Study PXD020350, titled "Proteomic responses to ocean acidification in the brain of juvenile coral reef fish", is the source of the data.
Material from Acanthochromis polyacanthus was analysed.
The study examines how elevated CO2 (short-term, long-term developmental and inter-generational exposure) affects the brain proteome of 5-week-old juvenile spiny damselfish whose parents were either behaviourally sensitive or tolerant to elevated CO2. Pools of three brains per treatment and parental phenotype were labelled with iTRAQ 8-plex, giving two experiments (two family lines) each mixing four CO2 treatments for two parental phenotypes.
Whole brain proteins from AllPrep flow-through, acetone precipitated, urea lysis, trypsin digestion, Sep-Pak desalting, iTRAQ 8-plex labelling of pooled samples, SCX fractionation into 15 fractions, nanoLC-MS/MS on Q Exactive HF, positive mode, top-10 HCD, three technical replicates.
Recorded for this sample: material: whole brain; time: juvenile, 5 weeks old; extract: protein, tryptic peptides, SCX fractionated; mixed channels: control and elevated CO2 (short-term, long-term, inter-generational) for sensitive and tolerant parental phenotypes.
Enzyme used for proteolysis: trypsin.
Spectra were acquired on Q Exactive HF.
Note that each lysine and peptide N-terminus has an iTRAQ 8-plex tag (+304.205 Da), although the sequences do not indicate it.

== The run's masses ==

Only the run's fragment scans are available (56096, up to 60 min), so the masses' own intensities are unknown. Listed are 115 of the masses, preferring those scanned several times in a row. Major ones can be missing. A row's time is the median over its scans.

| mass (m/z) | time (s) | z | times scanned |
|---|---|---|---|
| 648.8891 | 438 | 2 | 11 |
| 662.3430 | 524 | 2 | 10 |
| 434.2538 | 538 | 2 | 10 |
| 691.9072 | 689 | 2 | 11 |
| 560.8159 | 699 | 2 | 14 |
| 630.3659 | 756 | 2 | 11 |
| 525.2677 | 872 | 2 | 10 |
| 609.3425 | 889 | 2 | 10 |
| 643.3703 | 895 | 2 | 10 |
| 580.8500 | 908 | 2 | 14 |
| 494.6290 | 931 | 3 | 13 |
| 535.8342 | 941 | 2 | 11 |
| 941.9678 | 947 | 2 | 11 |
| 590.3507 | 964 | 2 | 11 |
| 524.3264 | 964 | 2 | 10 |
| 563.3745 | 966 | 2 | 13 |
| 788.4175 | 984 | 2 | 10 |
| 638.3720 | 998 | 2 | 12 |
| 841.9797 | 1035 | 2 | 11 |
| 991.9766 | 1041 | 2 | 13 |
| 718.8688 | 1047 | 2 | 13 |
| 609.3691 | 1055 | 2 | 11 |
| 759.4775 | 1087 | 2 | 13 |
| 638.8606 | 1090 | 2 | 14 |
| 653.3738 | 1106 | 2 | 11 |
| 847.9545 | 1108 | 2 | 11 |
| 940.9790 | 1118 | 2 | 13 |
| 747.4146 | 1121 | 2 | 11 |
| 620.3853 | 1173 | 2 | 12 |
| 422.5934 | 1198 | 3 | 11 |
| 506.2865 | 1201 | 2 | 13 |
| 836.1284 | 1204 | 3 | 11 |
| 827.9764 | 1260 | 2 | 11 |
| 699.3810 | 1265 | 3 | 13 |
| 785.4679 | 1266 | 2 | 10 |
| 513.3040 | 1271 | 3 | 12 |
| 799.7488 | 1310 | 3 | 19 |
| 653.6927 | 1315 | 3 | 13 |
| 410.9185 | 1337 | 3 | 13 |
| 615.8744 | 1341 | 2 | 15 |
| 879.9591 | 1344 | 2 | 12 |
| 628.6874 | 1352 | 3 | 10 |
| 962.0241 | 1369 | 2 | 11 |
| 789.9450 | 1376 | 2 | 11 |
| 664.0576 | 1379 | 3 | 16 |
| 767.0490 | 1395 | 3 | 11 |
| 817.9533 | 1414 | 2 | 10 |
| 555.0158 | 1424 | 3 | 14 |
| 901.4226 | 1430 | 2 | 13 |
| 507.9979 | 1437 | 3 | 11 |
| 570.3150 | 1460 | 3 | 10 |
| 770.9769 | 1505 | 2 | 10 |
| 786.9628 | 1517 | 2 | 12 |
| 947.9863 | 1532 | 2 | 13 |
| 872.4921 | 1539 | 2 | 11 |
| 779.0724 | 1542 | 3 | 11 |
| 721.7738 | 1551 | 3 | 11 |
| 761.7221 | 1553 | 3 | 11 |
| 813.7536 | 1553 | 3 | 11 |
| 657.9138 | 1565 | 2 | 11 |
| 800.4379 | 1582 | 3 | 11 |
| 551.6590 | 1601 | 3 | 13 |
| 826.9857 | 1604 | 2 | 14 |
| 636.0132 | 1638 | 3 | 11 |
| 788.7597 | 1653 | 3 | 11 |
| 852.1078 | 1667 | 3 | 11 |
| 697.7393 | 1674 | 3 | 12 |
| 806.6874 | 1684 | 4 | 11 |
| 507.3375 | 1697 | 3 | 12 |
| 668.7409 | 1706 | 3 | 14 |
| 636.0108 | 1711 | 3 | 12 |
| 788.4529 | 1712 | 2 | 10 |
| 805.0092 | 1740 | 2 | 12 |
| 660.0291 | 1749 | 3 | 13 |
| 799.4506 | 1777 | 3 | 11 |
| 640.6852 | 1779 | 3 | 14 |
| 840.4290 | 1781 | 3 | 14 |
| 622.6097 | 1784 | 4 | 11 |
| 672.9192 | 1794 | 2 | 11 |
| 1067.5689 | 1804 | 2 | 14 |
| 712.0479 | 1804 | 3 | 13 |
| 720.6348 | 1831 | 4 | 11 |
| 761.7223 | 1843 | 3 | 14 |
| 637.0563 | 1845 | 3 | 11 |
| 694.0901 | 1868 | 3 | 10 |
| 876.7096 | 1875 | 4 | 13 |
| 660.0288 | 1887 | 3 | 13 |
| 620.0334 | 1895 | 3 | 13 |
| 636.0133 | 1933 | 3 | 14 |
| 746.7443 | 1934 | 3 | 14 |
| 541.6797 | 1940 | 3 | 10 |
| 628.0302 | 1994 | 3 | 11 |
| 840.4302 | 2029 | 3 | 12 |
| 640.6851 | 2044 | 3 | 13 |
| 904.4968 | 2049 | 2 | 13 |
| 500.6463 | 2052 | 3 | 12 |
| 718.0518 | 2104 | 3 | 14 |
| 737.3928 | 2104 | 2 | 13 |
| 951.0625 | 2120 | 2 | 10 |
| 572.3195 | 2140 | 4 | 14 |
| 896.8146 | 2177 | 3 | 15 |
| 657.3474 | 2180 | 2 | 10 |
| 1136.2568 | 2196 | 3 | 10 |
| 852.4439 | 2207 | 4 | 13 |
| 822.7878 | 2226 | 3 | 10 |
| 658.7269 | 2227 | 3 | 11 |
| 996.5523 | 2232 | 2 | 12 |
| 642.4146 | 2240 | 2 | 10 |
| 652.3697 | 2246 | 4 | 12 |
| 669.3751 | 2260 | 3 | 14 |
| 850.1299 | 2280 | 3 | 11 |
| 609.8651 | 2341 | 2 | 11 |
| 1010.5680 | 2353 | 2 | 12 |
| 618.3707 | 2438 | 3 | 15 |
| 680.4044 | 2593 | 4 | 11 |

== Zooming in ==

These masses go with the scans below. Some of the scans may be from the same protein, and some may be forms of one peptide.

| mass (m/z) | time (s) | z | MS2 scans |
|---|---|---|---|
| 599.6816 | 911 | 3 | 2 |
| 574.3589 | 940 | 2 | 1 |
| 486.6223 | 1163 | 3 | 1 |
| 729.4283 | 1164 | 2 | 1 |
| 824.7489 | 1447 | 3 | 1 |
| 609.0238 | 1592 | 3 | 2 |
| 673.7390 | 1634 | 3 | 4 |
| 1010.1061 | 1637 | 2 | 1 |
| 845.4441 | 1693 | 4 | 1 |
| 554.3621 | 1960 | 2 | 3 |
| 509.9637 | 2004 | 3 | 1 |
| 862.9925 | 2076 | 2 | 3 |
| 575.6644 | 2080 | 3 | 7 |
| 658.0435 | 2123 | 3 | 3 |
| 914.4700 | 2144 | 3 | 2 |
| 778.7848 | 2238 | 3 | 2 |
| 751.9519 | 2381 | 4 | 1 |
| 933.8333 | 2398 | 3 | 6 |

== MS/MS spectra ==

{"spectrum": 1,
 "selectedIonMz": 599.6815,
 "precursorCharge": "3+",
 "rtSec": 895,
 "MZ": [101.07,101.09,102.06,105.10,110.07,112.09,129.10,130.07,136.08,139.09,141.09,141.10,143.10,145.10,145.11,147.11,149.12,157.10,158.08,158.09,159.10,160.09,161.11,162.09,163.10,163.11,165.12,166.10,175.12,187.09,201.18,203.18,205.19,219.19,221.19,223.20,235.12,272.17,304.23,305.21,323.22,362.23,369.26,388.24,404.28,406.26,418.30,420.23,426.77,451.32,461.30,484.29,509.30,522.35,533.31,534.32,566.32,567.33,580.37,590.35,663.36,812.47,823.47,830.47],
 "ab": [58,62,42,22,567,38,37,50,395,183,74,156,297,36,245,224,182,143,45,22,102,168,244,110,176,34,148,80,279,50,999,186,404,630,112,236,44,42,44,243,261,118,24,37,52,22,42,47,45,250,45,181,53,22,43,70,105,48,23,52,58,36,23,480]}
Candidate peptides:
* KDDPSLITSGR (confidence 90%)
Peak assignments:
| m/z | ion |
|---|---|
| 175.12 | y1 |
| 160.09 | y3^2 |
| 830.47 | y8 |
| 369.26 | b1^2 |
| 426.77 | b2^2 |
| 484.29 | b3^2 |
| 158.09 | y1-NH3 |
| 812.47 | y8-H2O |
| 567.33 | b5-H2O^2 |
| 112.09 | imm. R-NH3 |
| 305.21 | intact tag |

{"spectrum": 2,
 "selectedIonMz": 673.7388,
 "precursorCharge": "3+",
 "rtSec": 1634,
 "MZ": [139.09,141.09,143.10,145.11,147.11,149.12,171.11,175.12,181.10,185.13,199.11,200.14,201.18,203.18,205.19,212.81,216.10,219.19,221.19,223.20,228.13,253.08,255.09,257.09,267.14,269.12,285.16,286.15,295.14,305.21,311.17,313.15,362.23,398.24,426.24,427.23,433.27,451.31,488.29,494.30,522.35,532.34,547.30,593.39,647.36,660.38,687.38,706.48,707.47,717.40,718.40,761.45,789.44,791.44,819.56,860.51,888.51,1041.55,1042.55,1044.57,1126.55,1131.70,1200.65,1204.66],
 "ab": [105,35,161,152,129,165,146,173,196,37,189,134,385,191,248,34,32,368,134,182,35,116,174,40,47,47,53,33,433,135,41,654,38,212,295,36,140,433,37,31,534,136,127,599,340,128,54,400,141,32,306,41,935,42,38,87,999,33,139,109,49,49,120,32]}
Candidate peptides:
* GAVDAAVPTNIIAAK (confidence 99%)
Peak assignments:
| m/z | ion |
|---|---|
| 451.31 | y1 |
| 522.35 | y2 |
| 593.39 | y3 |
| 706.48 | y4 |
| 819.56 | y5 |
| 1131.70 | y8 |
| 362.23 | b1 |
| 433.27 | b2 |
| 532.34 | b3 |
| 647.36 | b4 |
| 718.40 | b5 |
| 789.44 | b6 |
| 888.51 | b7 |
| 1200.65 | b10 |
| 761.45 | a6 |
| 860.51 | a7 |
| 171.11 | int. AV |
| 181.10 | int. PT-H2O |
| 185.13 | int. IA |
| 199.11 | int. PT |
| 200.14 | int. NI-CO |
| 216.10 | int. TN |
| 228.13 | int. NI |
| 295.14 | int. PTN-H2O |
| 313.15 | int. PTN |
| 426.24 | int. PTNI |

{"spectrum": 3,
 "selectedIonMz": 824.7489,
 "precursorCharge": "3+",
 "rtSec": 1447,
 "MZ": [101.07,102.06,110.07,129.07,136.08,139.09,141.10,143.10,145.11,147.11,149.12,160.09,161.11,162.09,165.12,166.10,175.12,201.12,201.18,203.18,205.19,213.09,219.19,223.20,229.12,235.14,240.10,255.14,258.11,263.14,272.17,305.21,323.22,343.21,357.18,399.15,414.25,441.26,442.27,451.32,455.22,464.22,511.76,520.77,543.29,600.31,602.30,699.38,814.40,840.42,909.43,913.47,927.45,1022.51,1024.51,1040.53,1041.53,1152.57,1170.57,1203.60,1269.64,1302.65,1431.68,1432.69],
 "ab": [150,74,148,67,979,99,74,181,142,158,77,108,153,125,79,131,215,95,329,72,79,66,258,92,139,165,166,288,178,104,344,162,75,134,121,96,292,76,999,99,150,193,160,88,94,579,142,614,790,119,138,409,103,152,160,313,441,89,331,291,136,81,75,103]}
Candidate peptides:
* HPDADSLYVEQVDVGEAAPR (confidence 99%)
Peak assignments:
| m/z | ion |
|---|---|
| 175.12 | y1 |
| 272.17 | y2 |
| 343.21 | y3 |
| 414.25 | y4 |
| 543.29 | y5 |
| 600.31 | y6 |
| 699.38 | y7 |
| 814.40 | y8 |
| 913.47 | y9 |
| 1041.53 | y10 |
| 1170.57 | y11 |
| 1269.64 | y12 |
| 442.27 | b1 |
| 840.42 | b5 |
| 927.45 | b6 |
| 464.22 | b6^2 |
| 1040.53 | b7 |
| 520.77 | b7^2 |
| 1203.60 | b8 |
| 602.30 | b8^2 |
| 1302.65 | b9 |
| 255.14 | y2-NH3 |
| 263.14 | y5-H2O^2 |
| 1024.51 | y10-NH3 |
| 1152.57 | y11-H2O |
| 909.43 | b6-H2O |
| 455.22 | b6-H2O^2 |
| 1022.51 | b7-H2O |
| 511.76 | b7-H2O^2 |
| 201.12 | int. SL |
| 213.09 | int. PD |
| 229.12 | int. VE |
| 240.10 | int. EQ-H2O |
| 258.11 | int. EQ |
| 357.18 | int. VEQ |
| 399.15 | int. PDAD |
| 101.07 | imm. Q |
| 102.06 | imm. E |
| 110.07 | imm. H |
| 136.08 | imm. Y |
| 305.21 | intact tag |

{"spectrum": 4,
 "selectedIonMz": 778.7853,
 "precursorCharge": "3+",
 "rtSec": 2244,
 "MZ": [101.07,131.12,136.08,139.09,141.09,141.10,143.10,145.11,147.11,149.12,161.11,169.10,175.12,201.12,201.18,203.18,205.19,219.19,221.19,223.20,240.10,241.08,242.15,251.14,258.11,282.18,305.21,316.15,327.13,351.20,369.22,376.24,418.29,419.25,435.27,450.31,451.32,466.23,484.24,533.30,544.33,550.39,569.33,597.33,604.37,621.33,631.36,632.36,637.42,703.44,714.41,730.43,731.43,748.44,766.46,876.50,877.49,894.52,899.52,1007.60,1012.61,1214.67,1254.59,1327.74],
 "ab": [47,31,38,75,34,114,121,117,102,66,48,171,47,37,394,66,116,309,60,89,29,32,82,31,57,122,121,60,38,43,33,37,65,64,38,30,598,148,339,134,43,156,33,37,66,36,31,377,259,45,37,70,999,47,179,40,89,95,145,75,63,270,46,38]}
Candidate peptides:
* NNVVPALSDILQESVK (confidence 99%)
Peak assignments:
| m/z | ion |
|---|---|
| 451.32 | y1 |
| 550.39 | y2 |
| 637.42 | y3 |
| 766.46 | y4 |
| 894.52 | y5 |
| 1007.60 | y6 |
| 419.25 | b1 |
| 533.30 | b2 |
| 632.36 | b3 |
| 731.43 | b4 |
| 899.52 | b6 |
| 1012.61 | b7 |
| 1214.67 | b9 |
| 1327.74 | b10 |
| 748.44 | y4-H2O |
| 876.50 | y5-H2O |
| 877.49 | y5-NH3 |
| 714.41 | b4-NH3 |
| 604.37 | a3 |
| 703.44 | a4 |
| 141.10 | int. PA-CO |
| 169.10 | int. PA |
| 201.12 | int. LS |
| 240.10 | int. QE-H2O |
| 242.15 | int. LQ |
| 258.11 | int. QE |
| 282.18 | int. PAL |
| 316.15 | int. LSD |
| 484.24 | int. PALSD |
| 597.33 | int. PALSDI |
| 101.07 | imm. Q |
| 305.21 | intact tag |

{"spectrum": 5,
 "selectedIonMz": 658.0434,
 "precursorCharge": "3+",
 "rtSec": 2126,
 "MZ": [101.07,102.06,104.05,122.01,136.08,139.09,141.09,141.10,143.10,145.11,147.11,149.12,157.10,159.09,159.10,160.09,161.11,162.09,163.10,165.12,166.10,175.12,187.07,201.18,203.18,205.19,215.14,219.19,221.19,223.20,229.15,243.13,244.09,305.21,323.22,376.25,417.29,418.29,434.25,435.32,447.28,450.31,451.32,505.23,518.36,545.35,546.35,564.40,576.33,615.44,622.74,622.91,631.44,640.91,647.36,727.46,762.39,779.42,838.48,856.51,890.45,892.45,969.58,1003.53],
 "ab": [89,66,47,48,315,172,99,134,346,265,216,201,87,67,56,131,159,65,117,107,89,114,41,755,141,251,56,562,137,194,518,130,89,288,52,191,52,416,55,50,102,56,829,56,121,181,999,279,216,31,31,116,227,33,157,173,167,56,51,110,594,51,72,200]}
Candidate peptides:
* AAEADQIIEYLK (confidence 99%)
Peak assignments:
| m/z | ion |
|---|---|
| 451.32 | y1 |
| 564.40 | y2 |
| 727.46 | y3 |
| 856.51 | y4 |
| 969.58 | y5 |
| 376.25 | b1 |
| 447.28 | b2 |
| 576.33 | b3 |
| 647.36 | b4 |
| 762.39 | b5 |
| 890.45 | b6 |
| 1003.53 | b7 |
| 101.07 | imm. Q |
| 102.06 | imm. E |
| 136.08 | imm. Y |
| 305.21 | intact tag |

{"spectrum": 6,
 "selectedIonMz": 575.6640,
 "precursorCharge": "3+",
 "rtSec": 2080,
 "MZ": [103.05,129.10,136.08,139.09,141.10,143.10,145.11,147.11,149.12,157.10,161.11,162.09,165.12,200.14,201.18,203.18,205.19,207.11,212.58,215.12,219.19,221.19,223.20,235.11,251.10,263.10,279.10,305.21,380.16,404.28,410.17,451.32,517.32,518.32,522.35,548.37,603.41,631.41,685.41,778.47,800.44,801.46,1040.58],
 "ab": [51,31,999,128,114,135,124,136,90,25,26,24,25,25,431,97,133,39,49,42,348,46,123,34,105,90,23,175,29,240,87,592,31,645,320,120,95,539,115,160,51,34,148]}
Candidate peptides:
* VNIFFDYAK (confidence 99%)
Peak assignments:
| m/z | ion |
|---|---|
| 451.32 | y1 |
| 522.35 | y2 |
| 685.41 | y3 |
| 800.44 | y4 |
| 404.28 | b1 |
| 518.32 | b2 |
| 631.41 | b3 |
| 778.47 | b4 |
| 1040.58 | b6 |
| 603.41 | a3 |
| 207.11 | int. YA-CO |
| 235.11 | int. YA |
| 251.10 | int. DY-CO |
| 263.10 | int. FD |
| 279.10 | int. DY |
| 410.17 | int. FFD |
| 136.08 | imm. Y |
| 305.21 | intact tag |

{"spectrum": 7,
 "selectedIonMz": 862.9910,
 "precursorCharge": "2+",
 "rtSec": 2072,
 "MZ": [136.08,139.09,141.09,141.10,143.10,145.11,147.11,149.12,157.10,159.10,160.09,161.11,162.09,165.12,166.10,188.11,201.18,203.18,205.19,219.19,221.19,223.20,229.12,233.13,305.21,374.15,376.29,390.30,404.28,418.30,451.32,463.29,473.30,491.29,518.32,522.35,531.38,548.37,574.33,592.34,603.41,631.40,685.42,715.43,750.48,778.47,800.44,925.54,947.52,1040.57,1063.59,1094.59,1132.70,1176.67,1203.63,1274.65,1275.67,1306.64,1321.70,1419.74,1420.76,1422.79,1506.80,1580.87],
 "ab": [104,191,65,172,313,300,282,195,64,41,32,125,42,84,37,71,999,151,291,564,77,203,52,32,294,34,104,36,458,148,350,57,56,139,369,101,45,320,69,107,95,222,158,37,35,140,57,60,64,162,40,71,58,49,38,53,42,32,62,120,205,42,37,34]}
Same neutral mass as scan 6, in a different charge state and at about the same time. The peaks in common include that scan's b2, b3, b4, b6, y1, y2, y3 and y4.
Candidate peptides:
* VNIFFDYAK (confidence 99%)
Peak assignments:
| m/z | ion |
|---|---|
| 451.32 | y1 |
| 522.35 | y2 |
| 685.42 | y3 |
| 800.44 | y4 |
| 947.52 | y5 |
| 1094.59 | y6 |
| 1321.70 | y8 |
| 404.28 | b1 |
| 518.32 | b2 |
| 631.40 | b3 |
| 778.47 | b4 |
| 925.54 | b5 |
| 1040.57 | b6 |
| 1203.63 | b7 |
| 1274.65 | b8 |
| 376.29 | a1 |
| 603.41 | a3 |
| 750.48 | a4 |
| 136.08 | imm. Y |
| 305.21 | intact tag |

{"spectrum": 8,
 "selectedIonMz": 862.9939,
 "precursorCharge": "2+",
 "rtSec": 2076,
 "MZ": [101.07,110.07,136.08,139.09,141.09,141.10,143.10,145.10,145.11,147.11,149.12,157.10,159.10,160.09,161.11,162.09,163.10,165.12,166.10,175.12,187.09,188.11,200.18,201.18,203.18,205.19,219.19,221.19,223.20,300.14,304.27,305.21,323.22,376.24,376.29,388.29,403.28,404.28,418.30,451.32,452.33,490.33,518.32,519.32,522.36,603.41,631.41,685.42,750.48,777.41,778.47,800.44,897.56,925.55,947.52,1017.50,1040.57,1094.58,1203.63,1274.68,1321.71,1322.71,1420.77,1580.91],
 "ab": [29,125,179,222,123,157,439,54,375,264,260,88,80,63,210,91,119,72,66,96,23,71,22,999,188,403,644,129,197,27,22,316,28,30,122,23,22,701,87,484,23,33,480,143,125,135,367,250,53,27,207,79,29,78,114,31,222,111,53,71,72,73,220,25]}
Same neutral mass as scan 6, in a different charge state and at about the same time. Shared peaks include that scan's b2, b3, b4, b6, y1, y2, y3 and y4.
Candidate peptides:
* VNIFFDYAK (confidence 99%)
Peak assignments:
| m/z | ion |
|---|---|
| 451.32 | y1 |
| 522.36 | y2 |
| 685.42 | y3 |
| 800.44 | y4 |
| 947.52 | y5 |
| 1094.58 | y6 |
| 1321.71 | y8 |
| 404.28 | b1 |
| 518.32 | b2 |
| 631.41 | b3 |
| 778.47 | b4 |
| 925.55 | b5 |
| 1040.57 | b6 |
| 1203.63 | b7 |
| 1274.68 | b8 |
| 376.29 | a1 |
| 490.33 | a2 |
| 603.41 | a3 |
| 750.48 | a4 |
| 136.08 | imm. Y |
| 1322.71 | y8 iso1 |

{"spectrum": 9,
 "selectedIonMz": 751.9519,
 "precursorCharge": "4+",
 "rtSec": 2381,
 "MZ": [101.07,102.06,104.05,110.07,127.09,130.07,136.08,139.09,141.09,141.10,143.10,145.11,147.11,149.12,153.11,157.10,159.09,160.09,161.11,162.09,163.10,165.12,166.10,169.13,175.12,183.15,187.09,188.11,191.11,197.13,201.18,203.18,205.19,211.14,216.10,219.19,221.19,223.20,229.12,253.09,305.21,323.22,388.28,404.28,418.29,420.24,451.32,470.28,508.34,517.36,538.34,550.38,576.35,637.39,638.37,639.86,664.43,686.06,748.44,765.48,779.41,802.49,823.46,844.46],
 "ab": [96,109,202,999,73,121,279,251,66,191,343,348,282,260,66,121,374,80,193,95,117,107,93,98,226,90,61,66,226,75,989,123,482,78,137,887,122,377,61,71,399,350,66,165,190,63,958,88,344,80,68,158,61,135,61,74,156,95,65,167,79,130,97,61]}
Candidate peptides:
* VIGIDHIKELVDDAITNVK (confidence 99%)
Peak assignments:
| m/z | ion |
|---|---|
| 451.32 | y1 |
| 550.38 | y2 |
| 664.43 | y3 |
| 765.48 | y4 |
| 639.86 | y9^2 |
| 404.28 | b1 |
| 517.36 | b2 |
| 802.49 | b5 |
| 470.28 | b6^2 |
| 576.35 | b10^3 |
| 686.06 | b13^3 |
| 748.44 | y4-NH3 |
| 102.06 | imm. E |
| 110.07 | imm. H |
| 305.21 | intact tag |

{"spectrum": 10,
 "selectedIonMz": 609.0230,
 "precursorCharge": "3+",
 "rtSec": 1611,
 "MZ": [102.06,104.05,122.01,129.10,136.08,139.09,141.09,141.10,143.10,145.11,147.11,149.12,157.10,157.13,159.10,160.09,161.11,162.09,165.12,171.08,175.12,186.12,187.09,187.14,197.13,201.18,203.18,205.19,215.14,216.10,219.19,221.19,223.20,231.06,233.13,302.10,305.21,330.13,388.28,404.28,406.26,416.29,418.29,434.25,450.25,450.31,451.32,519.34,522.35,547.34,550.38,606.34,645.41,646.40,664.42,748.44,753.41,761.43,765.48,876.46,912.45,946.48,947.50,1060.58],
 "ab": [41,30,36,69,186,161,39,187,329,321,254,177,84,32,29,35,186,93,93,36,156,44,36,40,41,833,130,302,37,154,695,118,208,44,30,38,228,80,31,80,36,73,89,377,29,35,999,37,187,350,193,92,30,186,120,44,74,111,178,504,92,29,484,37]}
Relative to scan 9, this peptide measures about 1179.73 Da lighter. The peaks in common include scan 9's y1, y2, y3 and y4.
Candidate peptides:
* ELVDDAITNVK (confidence 99%)
Peak assignments:
| m/z | ion |
|---|---|
| 451.32 | y1 |
| 550.38 | y2 |
| 664.42 | y3 |
| 765.48 | y4 |
| 434.25 | b1 |
| 547.34 | b2 |
| 646.40 | b3 |
| 761.43 | b4 |
| 876.46 | b5 |
| 947.50 | b6 |
| 1060.58 | b7 |
| 748.44 | y4-NH3 |
| 406.26 | a1 |
| 519.34 | a2 |
| 302.10 | int. DDA |
| 330.13 | int. VDD |
| 102.06 | imm. E |
| 305.21 | intact tag |

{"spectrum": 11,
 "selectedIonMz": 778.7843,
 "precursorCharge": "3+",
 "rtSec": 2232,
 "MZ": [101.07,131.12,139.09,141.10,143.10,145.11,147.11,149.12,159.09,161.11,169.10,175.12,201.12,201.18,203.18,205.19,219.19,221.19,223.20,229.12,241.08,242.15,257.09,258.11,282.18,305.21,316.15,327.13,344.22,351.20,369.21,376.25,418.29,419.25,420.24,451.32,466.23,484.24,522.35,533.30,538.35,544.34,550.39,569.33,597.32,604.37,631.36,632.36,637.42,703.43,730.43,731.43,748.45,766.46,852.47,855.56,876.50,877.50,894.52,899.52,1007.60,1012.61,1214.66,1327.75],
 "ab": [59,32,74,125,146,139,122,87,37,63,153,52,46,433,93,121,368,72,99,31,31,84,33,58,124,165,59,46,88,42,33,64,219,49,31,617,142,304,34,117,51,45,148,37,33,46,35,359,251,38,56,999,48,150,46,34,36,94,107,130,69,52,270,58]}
The same precursor as scan 4 and at about the same time. Recurring here: that scan's b9, b10, y1, y2, y3, y4, y5 and y6.
Candidate peptides:
* NNVVPALSDILQESVK (confidence 99%)
Peak assignments:
| m/z | ion |
|---|---|
| 451.32 | y1 |
| 550.39 | y2 |
| 637.42 | y3 |
| 766.46 | y4 |
| 894.52 | y5 |
| 1007.60 | y6 |
| 533.30 | b2 |
| 632.36 | b3 |
| 731.43 | b4 |
| 899.52 | b6 |
| 1012.61 | b7 |
| 1214.66 | b9 |
| 1327.75 | b10 |
| 748.45 | y4-H2O |
| 876.50 | y5-H2O |
| 877.50 | y5-NH3 |
| 604.37 | a3 |
| 141.10 | int. PA-CO |
| 169.10 | int. PA |
| 201.12 | int. LS |
| 229.12 | int. DI |
| 242.15 | int. LQ |
| 258.11 | int. QE |
| 282.18 | int. PAL |
| 316.15 | int. LSD |
| 369.21 | int. PALS |
| 484.24 | int. PALSD |
| 597.32 | int. PALSDI |
| 101.07 | imm. Q |
| 305.21 | intact tag |

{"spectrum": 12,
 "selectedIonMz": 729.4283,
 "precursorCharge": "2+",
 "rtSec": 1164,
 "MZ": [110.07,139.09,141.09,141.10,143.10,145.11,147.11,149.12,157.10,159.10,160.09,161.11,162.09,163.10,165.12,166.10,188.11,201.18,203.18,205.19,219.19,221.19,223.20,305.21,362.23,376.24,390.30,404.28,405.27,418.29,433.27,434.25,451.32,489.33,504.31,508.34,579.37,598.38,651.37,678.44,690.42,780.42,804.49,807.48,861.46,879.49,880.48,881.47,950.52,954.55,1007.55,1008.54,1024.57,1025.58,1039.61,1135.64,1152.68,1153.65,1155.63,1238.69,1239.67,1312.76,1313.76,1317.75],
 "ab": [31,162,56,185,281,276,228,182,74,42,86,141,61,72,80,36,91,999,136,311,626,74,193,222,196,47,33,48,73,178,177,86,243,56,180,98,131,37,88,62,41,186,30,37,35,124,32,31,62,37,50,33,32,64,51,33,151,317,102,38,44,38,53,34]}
Candidate peptides:
* GAAFEVAGK (confidence 99%)
Peak assignments:
| m/z | ion |
|---|---|
| 451.32 | y1 |
| 508.34 | y2 |
| 579.37 | y3 |
| 678.44 | y4 |
| 807.48 | y5 |
| 954.55 | y6 |
| 1025.58 | y7 |
| 362.23 | b1 |
| 433.27 | b2 |
| 504.31 | b3 |
| 651.37 | b4 |
| 780.42 | b5 |
| 879.49 | b6 |
| 950.52 | b7 |
| 405.27 | a2 |
| 305.21 | intact tag |

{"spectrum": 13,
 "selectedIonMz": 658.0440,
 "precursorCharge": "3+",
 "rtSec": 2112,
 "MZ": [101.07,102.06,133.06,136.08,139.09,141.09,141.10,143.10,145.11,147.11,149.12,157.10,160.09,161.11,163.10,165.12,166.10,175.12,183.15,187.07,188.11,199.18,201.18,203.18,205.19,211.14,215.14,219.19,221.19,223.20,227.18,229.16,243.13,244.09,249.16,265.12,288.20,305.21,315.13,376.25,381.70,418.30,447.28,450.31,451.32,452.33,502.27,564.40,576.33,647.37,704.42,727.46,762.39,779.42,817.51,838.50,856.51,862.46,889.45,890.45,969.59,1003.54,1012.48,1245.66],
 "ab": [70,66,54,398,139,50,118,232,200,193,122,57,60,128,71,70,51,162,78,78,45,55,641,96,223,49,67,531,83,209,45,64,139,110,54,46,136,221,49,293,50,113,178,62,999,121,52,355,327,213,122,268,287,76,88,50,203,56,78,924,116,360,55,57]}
The same precursor as scan 5 and at about the same time. Shared peaks include that scan's b5, b6, b7, y1, y2, y3, y4 and y5.
Candidate peptides:
* AAEADQIIEYLK (confidence 99%)
Peak assignments:
| m/z | ion |
|---|---|
| 451.32 | y1 |
| 564.40 | y2 |
| 727.46 | y3 |
| 856.51 | y4 |
| 969.59 | y5 |
| 376.25 | b1 |
| 447.28 | b2 |
| 576.33 | b3 |
| 647.37 | b4 |
| 762.39 | b5 |
| 890.45 | b6 |
| 1003.54 | b7 |
| 1245.66 | b9 |
| 838.50 | y4-H2O |
| 862.46 | a6 |
| 187.07 | int. AD |
| 199.18 | int. II-CO |
| 227.18 | int. II |
| 243.13 | int. IE |
| 244.09 | int. DQ |
| 315.13 | int. ADQ |
| 101.07 | imm. Q |
| 102.06 | imm. E |
| 136.08 | imm. Y |
| 305.21 | intact tag |

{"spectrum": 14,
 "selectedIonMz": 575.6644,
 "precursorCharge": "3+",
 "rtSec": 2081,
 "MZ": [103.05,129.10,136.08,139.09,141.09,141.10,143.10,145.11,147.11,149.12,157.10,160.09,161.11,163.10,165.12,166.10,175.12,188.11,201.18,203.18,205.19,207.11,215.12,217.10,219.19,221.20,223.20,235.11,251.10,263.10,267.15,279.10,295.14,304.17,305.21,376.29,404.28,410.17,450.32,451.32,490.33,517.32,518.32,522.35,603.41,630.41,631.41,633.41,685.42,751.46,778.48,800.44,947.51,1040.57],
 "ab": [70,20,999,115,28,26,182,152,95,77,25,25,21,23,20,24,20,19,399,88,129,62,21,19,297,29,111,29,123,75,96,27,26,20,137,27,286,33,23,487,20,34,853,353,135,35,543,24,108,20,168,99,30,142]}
The same precursor as scan 6 and at about the same time. The peaks in common include scan 6's b2, b3, b4, b6, y1, y2, y3 and y4.
Candidate peptides:
* VNIFFDYAK (confidence 99%)
Peak assignments:
| m/z | ion |
|---|---|
| 451.32 | y1 |
| 522.35 | y2 |
| 685.42 | y3 |
| 800.44 | y4 |
| 947.51 | y5 |
| 404.28 | b1 |
| 518.32 | b2 |
| 631.41 | b3 |
| 778.48 | b4 |
| 1040.57 | b6 |
| 376.29 | a1 |
| 490.33 | a2 |
| 603.41 | a3 |
| 207.11 | int. YA-CO |
| 235.11 | int. YA |
| 251.10 | int. DY-CO |
| 263.10 | int. FD |
| 267.15 | int. FF-CO |
| 279.10 | int. DY |
| 295.14 | int. FF |
| 410.17 | int. FFD |
| 136.08 | imm. Y |

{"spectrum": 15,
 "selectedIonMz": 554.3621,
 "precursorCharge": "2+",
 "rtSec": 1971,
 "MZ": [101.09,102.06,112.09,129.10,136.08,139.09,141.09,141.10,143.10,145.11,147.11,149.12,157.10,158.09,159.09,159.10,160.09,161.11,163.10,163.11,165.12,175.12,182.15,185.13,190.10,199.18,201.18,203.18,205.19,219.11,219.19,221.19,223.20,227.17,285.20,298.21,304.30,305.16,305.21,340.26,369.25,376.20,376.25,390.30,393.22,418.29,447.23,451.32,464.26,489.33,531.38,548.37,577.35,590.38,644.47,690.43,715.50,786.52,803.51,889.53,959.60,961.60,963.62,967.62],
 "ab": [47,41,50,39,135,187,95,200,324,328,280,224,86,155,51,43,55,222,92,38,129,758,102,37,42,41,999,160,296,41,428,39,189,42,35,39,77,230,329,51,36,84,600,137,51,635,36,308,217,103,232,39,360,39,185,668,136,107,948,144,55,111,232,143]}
Candidate peptides:
* IILAAFR (confidence 99%)
Peak assignments:
| m/z | ion |
|---|---|
| 175.12 | y1 |
| 393.22 | y3 |
| 464.26 | y4 |
| 577.35 | y5 |
| 690.43 | y6 |
| 418.29 | b1 |
| 531.38 | b2 |
| 644.47 | b3 |
| 715.50 | b4 |
| 158.09 | y1-NH3 |
| 305.16 | y2-NH3 |
| 376.20 | y3-NH3 |
| 447.23 | y4-NH3 |
| 390.30 | a1 |
| 298.21 | int. ILA |
| 369.25 | int. ILAA |
| 112.09 | imm. R-NH3 |

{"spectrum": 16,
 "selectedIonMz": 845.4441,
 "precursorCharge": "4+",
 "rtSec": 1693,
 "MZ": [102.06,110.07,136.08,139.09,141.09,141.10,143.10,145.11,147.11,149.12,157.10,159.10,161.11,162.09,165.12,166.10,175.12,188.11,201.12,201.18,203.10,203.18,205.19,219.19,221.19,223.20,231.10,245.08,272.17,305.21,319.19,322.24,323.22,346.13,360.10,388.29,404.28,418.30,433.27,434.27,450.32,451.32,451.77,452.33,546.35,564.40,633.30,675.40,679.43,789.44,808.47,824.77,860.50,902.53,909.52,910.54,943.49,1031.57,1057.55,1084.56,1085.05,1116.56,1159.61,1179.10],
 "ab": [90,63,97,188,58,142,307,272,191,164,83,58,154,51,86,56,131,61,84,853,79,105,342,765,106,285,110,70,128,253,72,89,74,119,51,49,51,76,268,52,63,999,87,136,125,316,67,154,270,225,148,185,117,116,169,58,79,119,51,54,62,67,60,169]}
Candidate peptides:
* QLENLEQQKYDDEDITEDIK (confidence 99%)
Peak assignments:
| m/z | ion |
|---|---|
| 451.32 | y1 |
| 564.40 | y2 |
| 679.43 | y3 |
| 808.47 | y4 |
| 909.52 | y5 |
| 433.27 | b1 |
| 546.35 | b2 |
| 675.40 | b3 |
| 789.44 | b4 |
| 902.53 | b5 |
| 1031.57 | b6 |
| 860.50 | b9^2 |
| 1179.10 | b14^2 |
| 346.13 | int. TED |
| 360.10 | int. DDE |
| 102.06 | imm. E |
| 136.08 | imm. Y |
| 305.21 | intact tag |

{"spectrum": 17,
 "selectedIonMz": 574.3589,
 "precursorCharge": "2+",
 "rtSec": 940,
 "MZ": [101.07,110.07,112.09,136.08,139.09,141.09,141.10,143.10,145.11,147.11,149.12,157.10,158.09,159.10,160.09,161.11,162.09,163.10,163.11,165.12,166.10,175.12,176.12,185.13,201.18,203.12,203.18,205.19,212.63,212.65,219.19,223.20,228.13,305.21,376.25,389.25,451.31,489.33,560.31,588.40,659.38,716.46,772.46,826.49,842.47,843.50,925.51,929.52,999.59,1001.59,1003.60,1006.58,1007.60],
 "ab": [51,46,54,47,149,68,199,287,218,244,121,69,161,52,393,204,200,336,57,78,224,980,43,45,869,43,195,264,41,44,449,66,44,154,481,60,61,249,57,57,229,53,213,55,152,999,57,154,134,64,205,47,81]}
Candidate peptides:
* AIVQASVR (confidence 98%)
Peak assignments:
| m/z | ion |
|---|---|
| 175.12 | y1 |
| 560.31 | y5 |
| 659.38 | y6 |
| 772.46 | y7 |
| 376.25 | b1 |
| 489.33 | b2 |
| 588.40 | b3 |
| 716.46 | b4 |
| 158.09 | y1-NH3 |
| 101.07 | imm. Q |
| 112.09 | imm. R-NH3 |
| 305.21 | intact tag |

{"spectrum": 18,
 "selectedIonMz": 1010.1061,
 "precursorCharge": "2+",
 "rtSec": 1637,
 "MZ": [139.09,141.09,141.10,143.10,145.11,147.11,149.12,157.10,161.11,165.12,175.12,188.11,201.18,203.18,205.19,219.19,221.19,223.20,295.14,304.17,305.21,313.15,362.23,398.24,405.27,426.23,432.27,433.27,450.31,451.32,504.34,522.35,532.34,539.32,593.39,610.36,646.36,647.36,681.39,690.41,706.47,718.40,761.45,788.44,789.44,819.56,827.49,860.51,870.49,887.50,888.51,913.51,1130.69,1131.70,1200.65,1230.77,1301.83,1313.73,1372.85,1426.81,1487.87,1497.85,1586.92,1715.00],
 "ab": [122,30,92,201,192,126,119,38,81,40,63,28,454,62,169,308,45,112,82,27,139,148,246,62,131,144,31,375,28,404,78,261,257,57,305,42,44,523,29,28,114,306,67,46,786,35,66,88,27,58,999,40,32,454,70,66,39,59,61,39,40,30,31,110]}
The same neutral mass as scan 2, at another charge and at about the same time. The peaks in common include that scan's b7, b10, y1, y2, y3, y4, y5 and y8.
Candidate peptides:
* GAVDAAVPTNIIAAK (confidence 99%)
Peak assignments:
| m/z | ion |
|---|---|
| 451.32 | y1 |
| 522.35 | y2 |
| 593.39 | y3 |
| 706.47 | y4 |
| 819.56 | y5 |
| 1131.70 | y8 |
| 1230.77 | y9 |
| 1372.85 | y11 |
| 1487.87 | y12 |
| 1586.92 | y13 |
| 362.23 | b1 |
| 433.27 | b2 |
| 532.34 | b3 |
| 647.36 | b4 |
| 718.40 | b5 |
| 789.44 | b6 |
| 888.51 | b7 |
| 1200.65 | b10 |
| 1313.73 | b11 |
| 1426.81 | b12 |
| 1497.85 | b13 |
| 870.49 | b7-H2O |
| 405.27 | a2 |
| 504.34 | a3 |
| 690.41 | a5 |
| 761.45 | a6 |
| 860.51 | a7 |
| 295.14 | int. PTN-H2O |
| 313.15 | int. PTN |
| 426.23 | int. PTNI |
| 539.32 | int. PTNII |
| 610.36 | int. PTNIIA |
| 305.21 | intact tag |

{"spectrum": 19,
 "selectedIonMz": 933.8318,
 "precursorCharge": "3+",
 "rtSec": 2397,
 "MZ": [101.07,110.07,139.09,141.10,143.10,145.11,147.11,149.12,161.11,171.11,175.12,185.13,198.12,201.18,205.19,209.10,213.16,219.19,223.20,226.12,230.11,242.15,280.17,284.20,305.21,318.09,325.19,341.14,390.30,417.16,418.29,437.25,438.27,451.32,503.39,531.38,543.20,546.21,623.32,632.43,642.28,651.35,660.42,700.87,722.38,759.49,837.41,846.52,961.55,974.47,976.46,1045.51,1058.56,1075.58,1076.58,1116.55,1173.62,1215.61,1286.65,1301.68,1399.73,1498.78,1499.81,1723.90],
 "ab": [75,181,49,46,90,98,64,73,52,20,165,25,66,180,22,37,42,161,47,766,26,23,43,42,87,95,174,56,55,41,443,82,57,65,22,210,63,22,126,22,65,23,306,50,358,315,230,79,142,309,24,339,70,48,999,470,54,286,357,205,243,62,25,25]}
Candidate peptides:
* LLEVSDDPQVIAVAAHDVGEYVR (confidence 99%)
Peak assignments:
| m/z | ion |
|---|---|
| 175.12 | y1 |
| 437.25 | y3 |
| 623.32 | y5 |
| 722.38 | y6 |
| 837.41 | y7 |
| 974.47 | y8 |
| 1045.51 | y9 |
| 1116.55 | y10 |
| 1215.61 | y11 |
| 1286.65 | y12 |
| 1399.73 | y13 |
| 1498.78 | y14 |
| 1723.90 | y16 |
| 418.29 | b1 |
| 531.38 | b2 |
| 660.42 | b3 |
| 759.49 | b4 |
| 846.52 | b5 |
| 961.55 | b6 |
| 1076.58 | b7 |
| 1173.62 | b8 |
| 1301.68 | b9 |
| 1058.56 | b7-H2O |
| 390.30 | a1 |
| 503.39 | a2 |
| 632.43 | a3 |
| 171.11 | int. AV |
| 185.13 | int. IA |
| 198.12 | int. PQ-CO |
| 209.10 | int. AH |
| 213.16 | int. VI |
| 226.12 | int. PQ |
| 242.15 | int. AVA |
| 284.20 | int. VIA |
| 318.09 | int. SDD |
| 325.19 | int. PQV |
| 341.14 | int. DPQ |
| 417.16 | int. VSDD |
| 101.07 | imm. Q |
| 110.07 | imm. H |
| 305.21 | intact tag |

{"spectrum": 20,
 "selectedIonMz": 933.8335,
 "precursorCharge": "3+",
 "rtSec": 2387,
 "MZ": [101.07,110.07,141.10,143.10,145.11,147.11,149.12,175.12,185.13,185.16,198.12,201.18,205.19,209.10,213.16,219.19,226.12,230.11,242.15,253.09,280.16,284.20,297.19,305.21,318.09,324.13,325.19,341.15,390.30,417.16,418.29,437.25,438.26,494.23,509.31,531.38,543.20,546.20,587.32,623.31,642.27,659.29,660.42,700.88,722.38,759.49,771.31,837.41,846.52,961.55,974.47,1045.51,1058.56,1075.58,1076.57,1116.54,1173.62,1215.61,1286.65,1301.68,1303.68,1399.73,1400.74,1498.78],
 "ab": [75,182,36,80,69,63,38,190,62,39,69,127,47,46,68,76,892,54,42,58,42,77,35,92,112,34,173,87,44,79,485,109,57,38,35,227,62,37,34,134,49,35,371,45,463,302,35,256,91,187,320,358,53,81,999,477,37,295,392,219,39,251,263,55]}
The same precursor as scan 19 and at about the same time. The peaks in common include scan 19's y7, y8, y9, y10, y11, y12, y13 and y14.
Candidate peptides:
* LLEVSDDPQVIAVAAHDVGEYVR (confidence 99%)
Peak assignments:
| m/z | ion |
|---|---|
| 175.12 | y1 |
| 437.25 | y3 |
| 623.31 | y5 |
| 722.38 | y6 |
| 837.41 | y7 |
| 974.47 | y8 |
| 1045.51 | y9 |
| 1116.54 | y10 |
| 1215.61 | y11 |
| 1286.65 | y12 |
| 1399.73 | y13 |
| 1498.78 | y14 |
| 418.29 | b1 |
| 531.38 | b2 |
| 660.42 | b3 |
| 759.49 | b4 |
| 846.52 | b5 |
| 961.55 | b6 |
| 1076.57 | b7 |
| 1173.62 | b8 |
| 1301.68 | b9 |
| 1400.74 | b10 |
| 1058.56 | b7-H2O |
| 390.30 | a1 |
| 185.13 | int. IA |
| 185.16 | int. VI-CO |
| 198.12 | int. PQ-CO |
| 209.10 | int. AH |
| 213.16 | int. VI |
| 226.12 | int. PQ |
| 242.15 | int. AVA |
| 253.09 | int. HD |
| 284.20 | int. VIA |
| 318.09 | int. SDD |
| 324.13 | int. AHD |
| 325.19 | int. PQV |
| 341.15 | int. DPQ |
| 417.16 | int. VSDD |
| 509.31 | int. PQVIA |
| 101.07 | imm. Q |
| 110.07 | imm. H |
| 305.21 | intact tag |

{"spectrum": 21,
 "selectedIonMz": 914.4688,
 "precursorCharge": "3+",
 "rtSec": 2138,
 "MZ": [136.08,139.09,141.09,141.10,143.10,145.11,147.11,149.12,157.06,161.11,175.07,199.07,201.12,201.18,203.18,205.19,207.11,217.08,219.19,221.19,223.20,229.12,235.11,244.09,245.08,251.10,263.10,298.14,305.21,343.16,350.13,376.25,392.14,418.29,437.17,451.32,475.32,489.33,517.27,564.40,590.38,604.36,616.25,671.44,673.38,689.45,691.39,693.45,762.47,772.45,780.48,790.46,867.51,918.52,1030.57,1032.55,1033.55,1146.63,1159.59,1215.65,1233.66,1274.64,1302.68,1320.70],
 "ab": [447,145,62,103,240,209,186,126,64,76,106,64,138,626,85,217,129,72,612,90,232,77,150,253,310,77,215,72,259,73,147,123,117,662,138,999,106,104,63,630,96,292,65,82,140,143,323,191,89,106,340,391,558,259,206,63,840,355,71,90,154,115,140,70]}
Candidate peptides:
* LGESVQDLSSFDEYSSELK (confidence 99%)
Peak assignments:
| m/z | ion |
|---|---|
| 451.32 | y1 |
| 564.40 | y2 |
| 693.45 | y3 |
| 780.48 | y4 |
| 867.51 | y5 |
| 1030.57 | y6 |
| 1274.64 | y8 |
| 418.29 | b1 |
| 475.32 | b2 |
| 604.36 | b3 |
| 691.39 | b4 |
| 790.46 | b5 |
| 918.52 | b6 |
| 1033.55 | b7 |
| 1146.63 | b8 |
| 1233.66 | b9 |
| 1320.70 | b10 |
| 762.47 | y4-H2O |
| 673.38 | b4-H2O |
| 772.45 | b5-H2O |
| 1215.65 | b9-H2O |
| 1302.68 | b10-H2O |
| 157.06 | int. SS-H2O |
| 175.07 | int. SS |
| 199.07 | int. ES-H2O |
| 201.12 | int. LS |
| 207.11 | int. SF-CO |
| 217.08 | int. ES |
| 229.12 | int. DL |
| 235.11 | int. SF |
| 244.09 | int. QD |
| 245.08 | int. DE |
| 251.10 | int. YS |
| 263.10 | int. FD |
| 343.16 | int. VQD |
| 350.13 | int. SFD |
| 392.14 | int. FDE |
| 437.17 | int. SSFD |
| 136.08 | imm. Y |
| 305.21 | intact tag |

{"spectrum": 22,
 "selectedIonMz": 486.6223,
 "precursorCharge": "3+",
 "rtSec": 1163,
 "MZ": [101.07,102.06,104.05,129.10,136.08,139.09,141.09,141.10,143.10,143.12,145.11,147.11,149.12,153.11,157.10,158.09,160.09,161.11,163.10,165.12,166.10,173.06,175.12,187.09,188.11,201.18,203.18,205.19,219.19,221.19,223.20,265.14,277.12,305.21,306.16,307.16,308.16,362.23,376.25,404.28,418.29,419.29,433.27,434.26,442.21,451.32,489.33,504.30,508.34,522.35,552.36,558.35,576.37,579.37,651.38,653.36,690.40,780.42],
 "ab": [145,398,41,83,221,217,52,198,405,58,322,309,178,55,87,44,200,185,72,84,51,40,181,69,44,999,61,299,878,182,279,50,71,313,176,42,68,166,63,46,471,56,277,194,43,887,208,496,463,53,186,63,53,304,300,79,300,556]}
The same neutral mass as scan 12, in a different charge state and at about the same time. Shared peaks include that scan's b1, b2, b3, b4, b5, y1, y2 and y3.
Candidate peptides:
* GAAFEVAGK (confidence 99%)
Peak assignments:
| m/z | ion |
|---|---|
| 451.32 | y1 |
| 508.34 | y2 |
| 579.37 | y3 |
| 362.23 | b1 |
| 433.27 | b2 |
| 504.30 | b3 |
| 651.38 | b4 |
| 780.42 | b5 |
| 102.06 | imm. E |
| 305.21 | intact tag |

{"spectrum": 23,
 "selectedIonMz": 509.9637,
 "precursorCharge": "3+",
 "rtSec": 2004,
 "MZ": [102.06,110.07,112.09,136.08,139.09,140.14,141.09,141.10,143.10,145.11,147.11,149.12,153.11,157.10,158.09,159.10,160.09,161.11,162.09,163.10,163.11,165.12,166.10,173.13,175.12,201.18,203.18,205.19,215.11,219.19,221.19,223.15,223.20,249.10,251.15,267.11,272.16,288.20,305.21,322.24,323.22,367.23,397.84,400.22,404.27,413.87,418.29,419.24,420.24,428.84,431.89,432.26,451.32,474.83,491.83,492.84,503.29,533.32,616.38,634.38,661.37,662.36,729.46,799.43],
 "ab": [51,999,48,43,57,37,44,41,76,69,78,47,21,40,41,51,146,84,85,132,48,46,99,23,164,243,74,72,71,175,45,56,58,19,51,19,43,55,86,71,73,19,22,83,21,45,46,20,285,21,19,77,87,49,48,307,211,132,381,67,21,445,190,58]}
Candidate peptides:
* DLEHLLASIGR (confidence 99%)
Peak assignments:
| m/z | ion |
|---|---|
| 175.12 | y1 |
| 432.26 | y4 |
| 503.29 | y5 |
| 616.38 | y6 |
| 729.46 | y7 |
| 420.24 | b1 |
| 533.32 | b2 |
| 662.36 | b3 |
| 799.43 | b4 |
| 400.22 | b4^2 |
| 158.09 | y1-NH3 |
| 215.11 | y2-NH3 |
| 223.15 | int. HL-CO |
| 249.10 | int. EH-H2O |
| 251.15 | int. HL |
| 267.11 | int. EH |
| 272.16 | int. LAS |
| 102.06 | imm. E |
| 110.07 | imm. H |
| 112.09 | imm. R-NH3 |
| 305.21 | intact tag |

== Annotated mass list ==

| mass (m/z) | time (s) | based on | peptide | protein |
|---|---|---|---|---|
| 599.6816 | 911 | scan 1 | KDDPSLITSGR | Protein-L-isoaspartate O-methyltransferase (A0A3Q1GKV6) |
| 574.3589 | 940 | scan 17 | AIVQASVR | Aminoacyl tRNA synthetase complex interacting multifunctional protein 1a (A0A3Q1GLS6) |
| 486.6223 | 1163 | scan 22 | GAAFEVAGK | Aminoacyl tRNA synthetase complex interacting multifunctional protein 1a (A0A3Q1GLS6) |
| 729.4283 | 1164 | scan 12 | GAAFEVAGK | Aminoacyl tRNA synthetase complex interacting multifunctional protein 1a (A0A3Q1GLS6) |
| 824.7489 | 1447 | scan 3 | HPDADSLYVEQVDVGEAAPR | Aminoacyl tRNA synthetase complex interacting multifunctional protein 1a (A0A3Q1GLS6) |
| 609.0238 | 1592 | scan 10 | ELVDDAITNVK | Protein-L-isoaspartate O-methyltransferase (A0A3Q1GKV6) |
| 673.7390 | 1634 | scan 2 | GAVDAAVPTNIIAAK | V-type proton ATPase subunit H (A0A3Q1FTU1) |
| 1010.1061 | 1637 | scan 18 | GAVDAAVPTNIIAAK | V-type proton ATPase subunit H (A0A3Q1FTU1) |
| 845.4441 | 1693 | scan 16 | QLENLEQQKYDDEDITEDIK | V-type proton ATPase subunit H (A0A3Q1FTU1) |
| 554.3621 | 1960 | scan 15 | IILAAFR | V-type proton ATPase subunit H (A0A3Q1FTU1) |
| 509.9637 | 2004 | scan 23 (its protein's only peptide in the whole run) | DLEHLLASIGR | COMM domain-containing protein 3 (A0A3Q1FQN4) (rests on one peptide) |
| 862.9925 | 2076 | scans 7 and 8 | VNIFFDYAK | V-type proton ATPase subunit H (A0A3Q1FTU1) |
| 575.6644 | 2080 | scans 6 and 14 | VNIFFDYAK | V-type proton ATPase subunit H (A0A3Q1FTU1) |
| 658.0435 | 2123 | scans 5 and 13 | AAEADQIIEYLK | Aminoacyl tRNA synthetase complex interacting multifunctional protein 1a (A0A3Q1GLS6) |
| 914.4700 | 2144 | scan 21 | LGESVQDLSSFDEYSSELK | V-type proton ATPase subunit H (A0A3Q1FTU1) |
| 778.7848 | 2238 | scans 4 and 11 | NNVVPALSDILQESVK | V-type proton ATPase subunit H (A0A3Q1FTU1) |
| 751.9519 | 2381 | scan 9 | VIGIDHIKELVDDAITNVK | Protein-L-isoaspartate O-methyltransferase (A0A3Q1GKV6) |
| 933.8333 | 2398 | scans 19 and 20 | LLEVSDDPQVIAVAAHDVGEYVR | V-type proton ATPase subunit H (A0A3Q1FTU1) |

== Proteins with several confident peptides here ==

- Scans 1, 9 and 10: 3 peptides of Protein-L-isoaspartate O-methyltransferase (A0A3Q1GKV6). These scans cover residues 148-177 of its 270 residues.
- Scans 2, 4, 6, 7, 8, 11, 14, 15, 16, 18, 19, 20 and 21: 7 peptides of V-type proton ATPase subunit H (A0A3Q1FTU1). These scans cover residues 5-19, 104-112, 259-274, 280-286, 313-332, 338-356 and 393-415 of its 482 residues.
- Scans 3, 5, 12, 13, 17 and 22: 4 peptides of Aminoacyl tRNA synthetase complex interacting multifunctional protein 1a (A0A3Q1GLS6). These scans cover residues 23-34, 44-51, 173-192 and 295-303 of its 317 residues.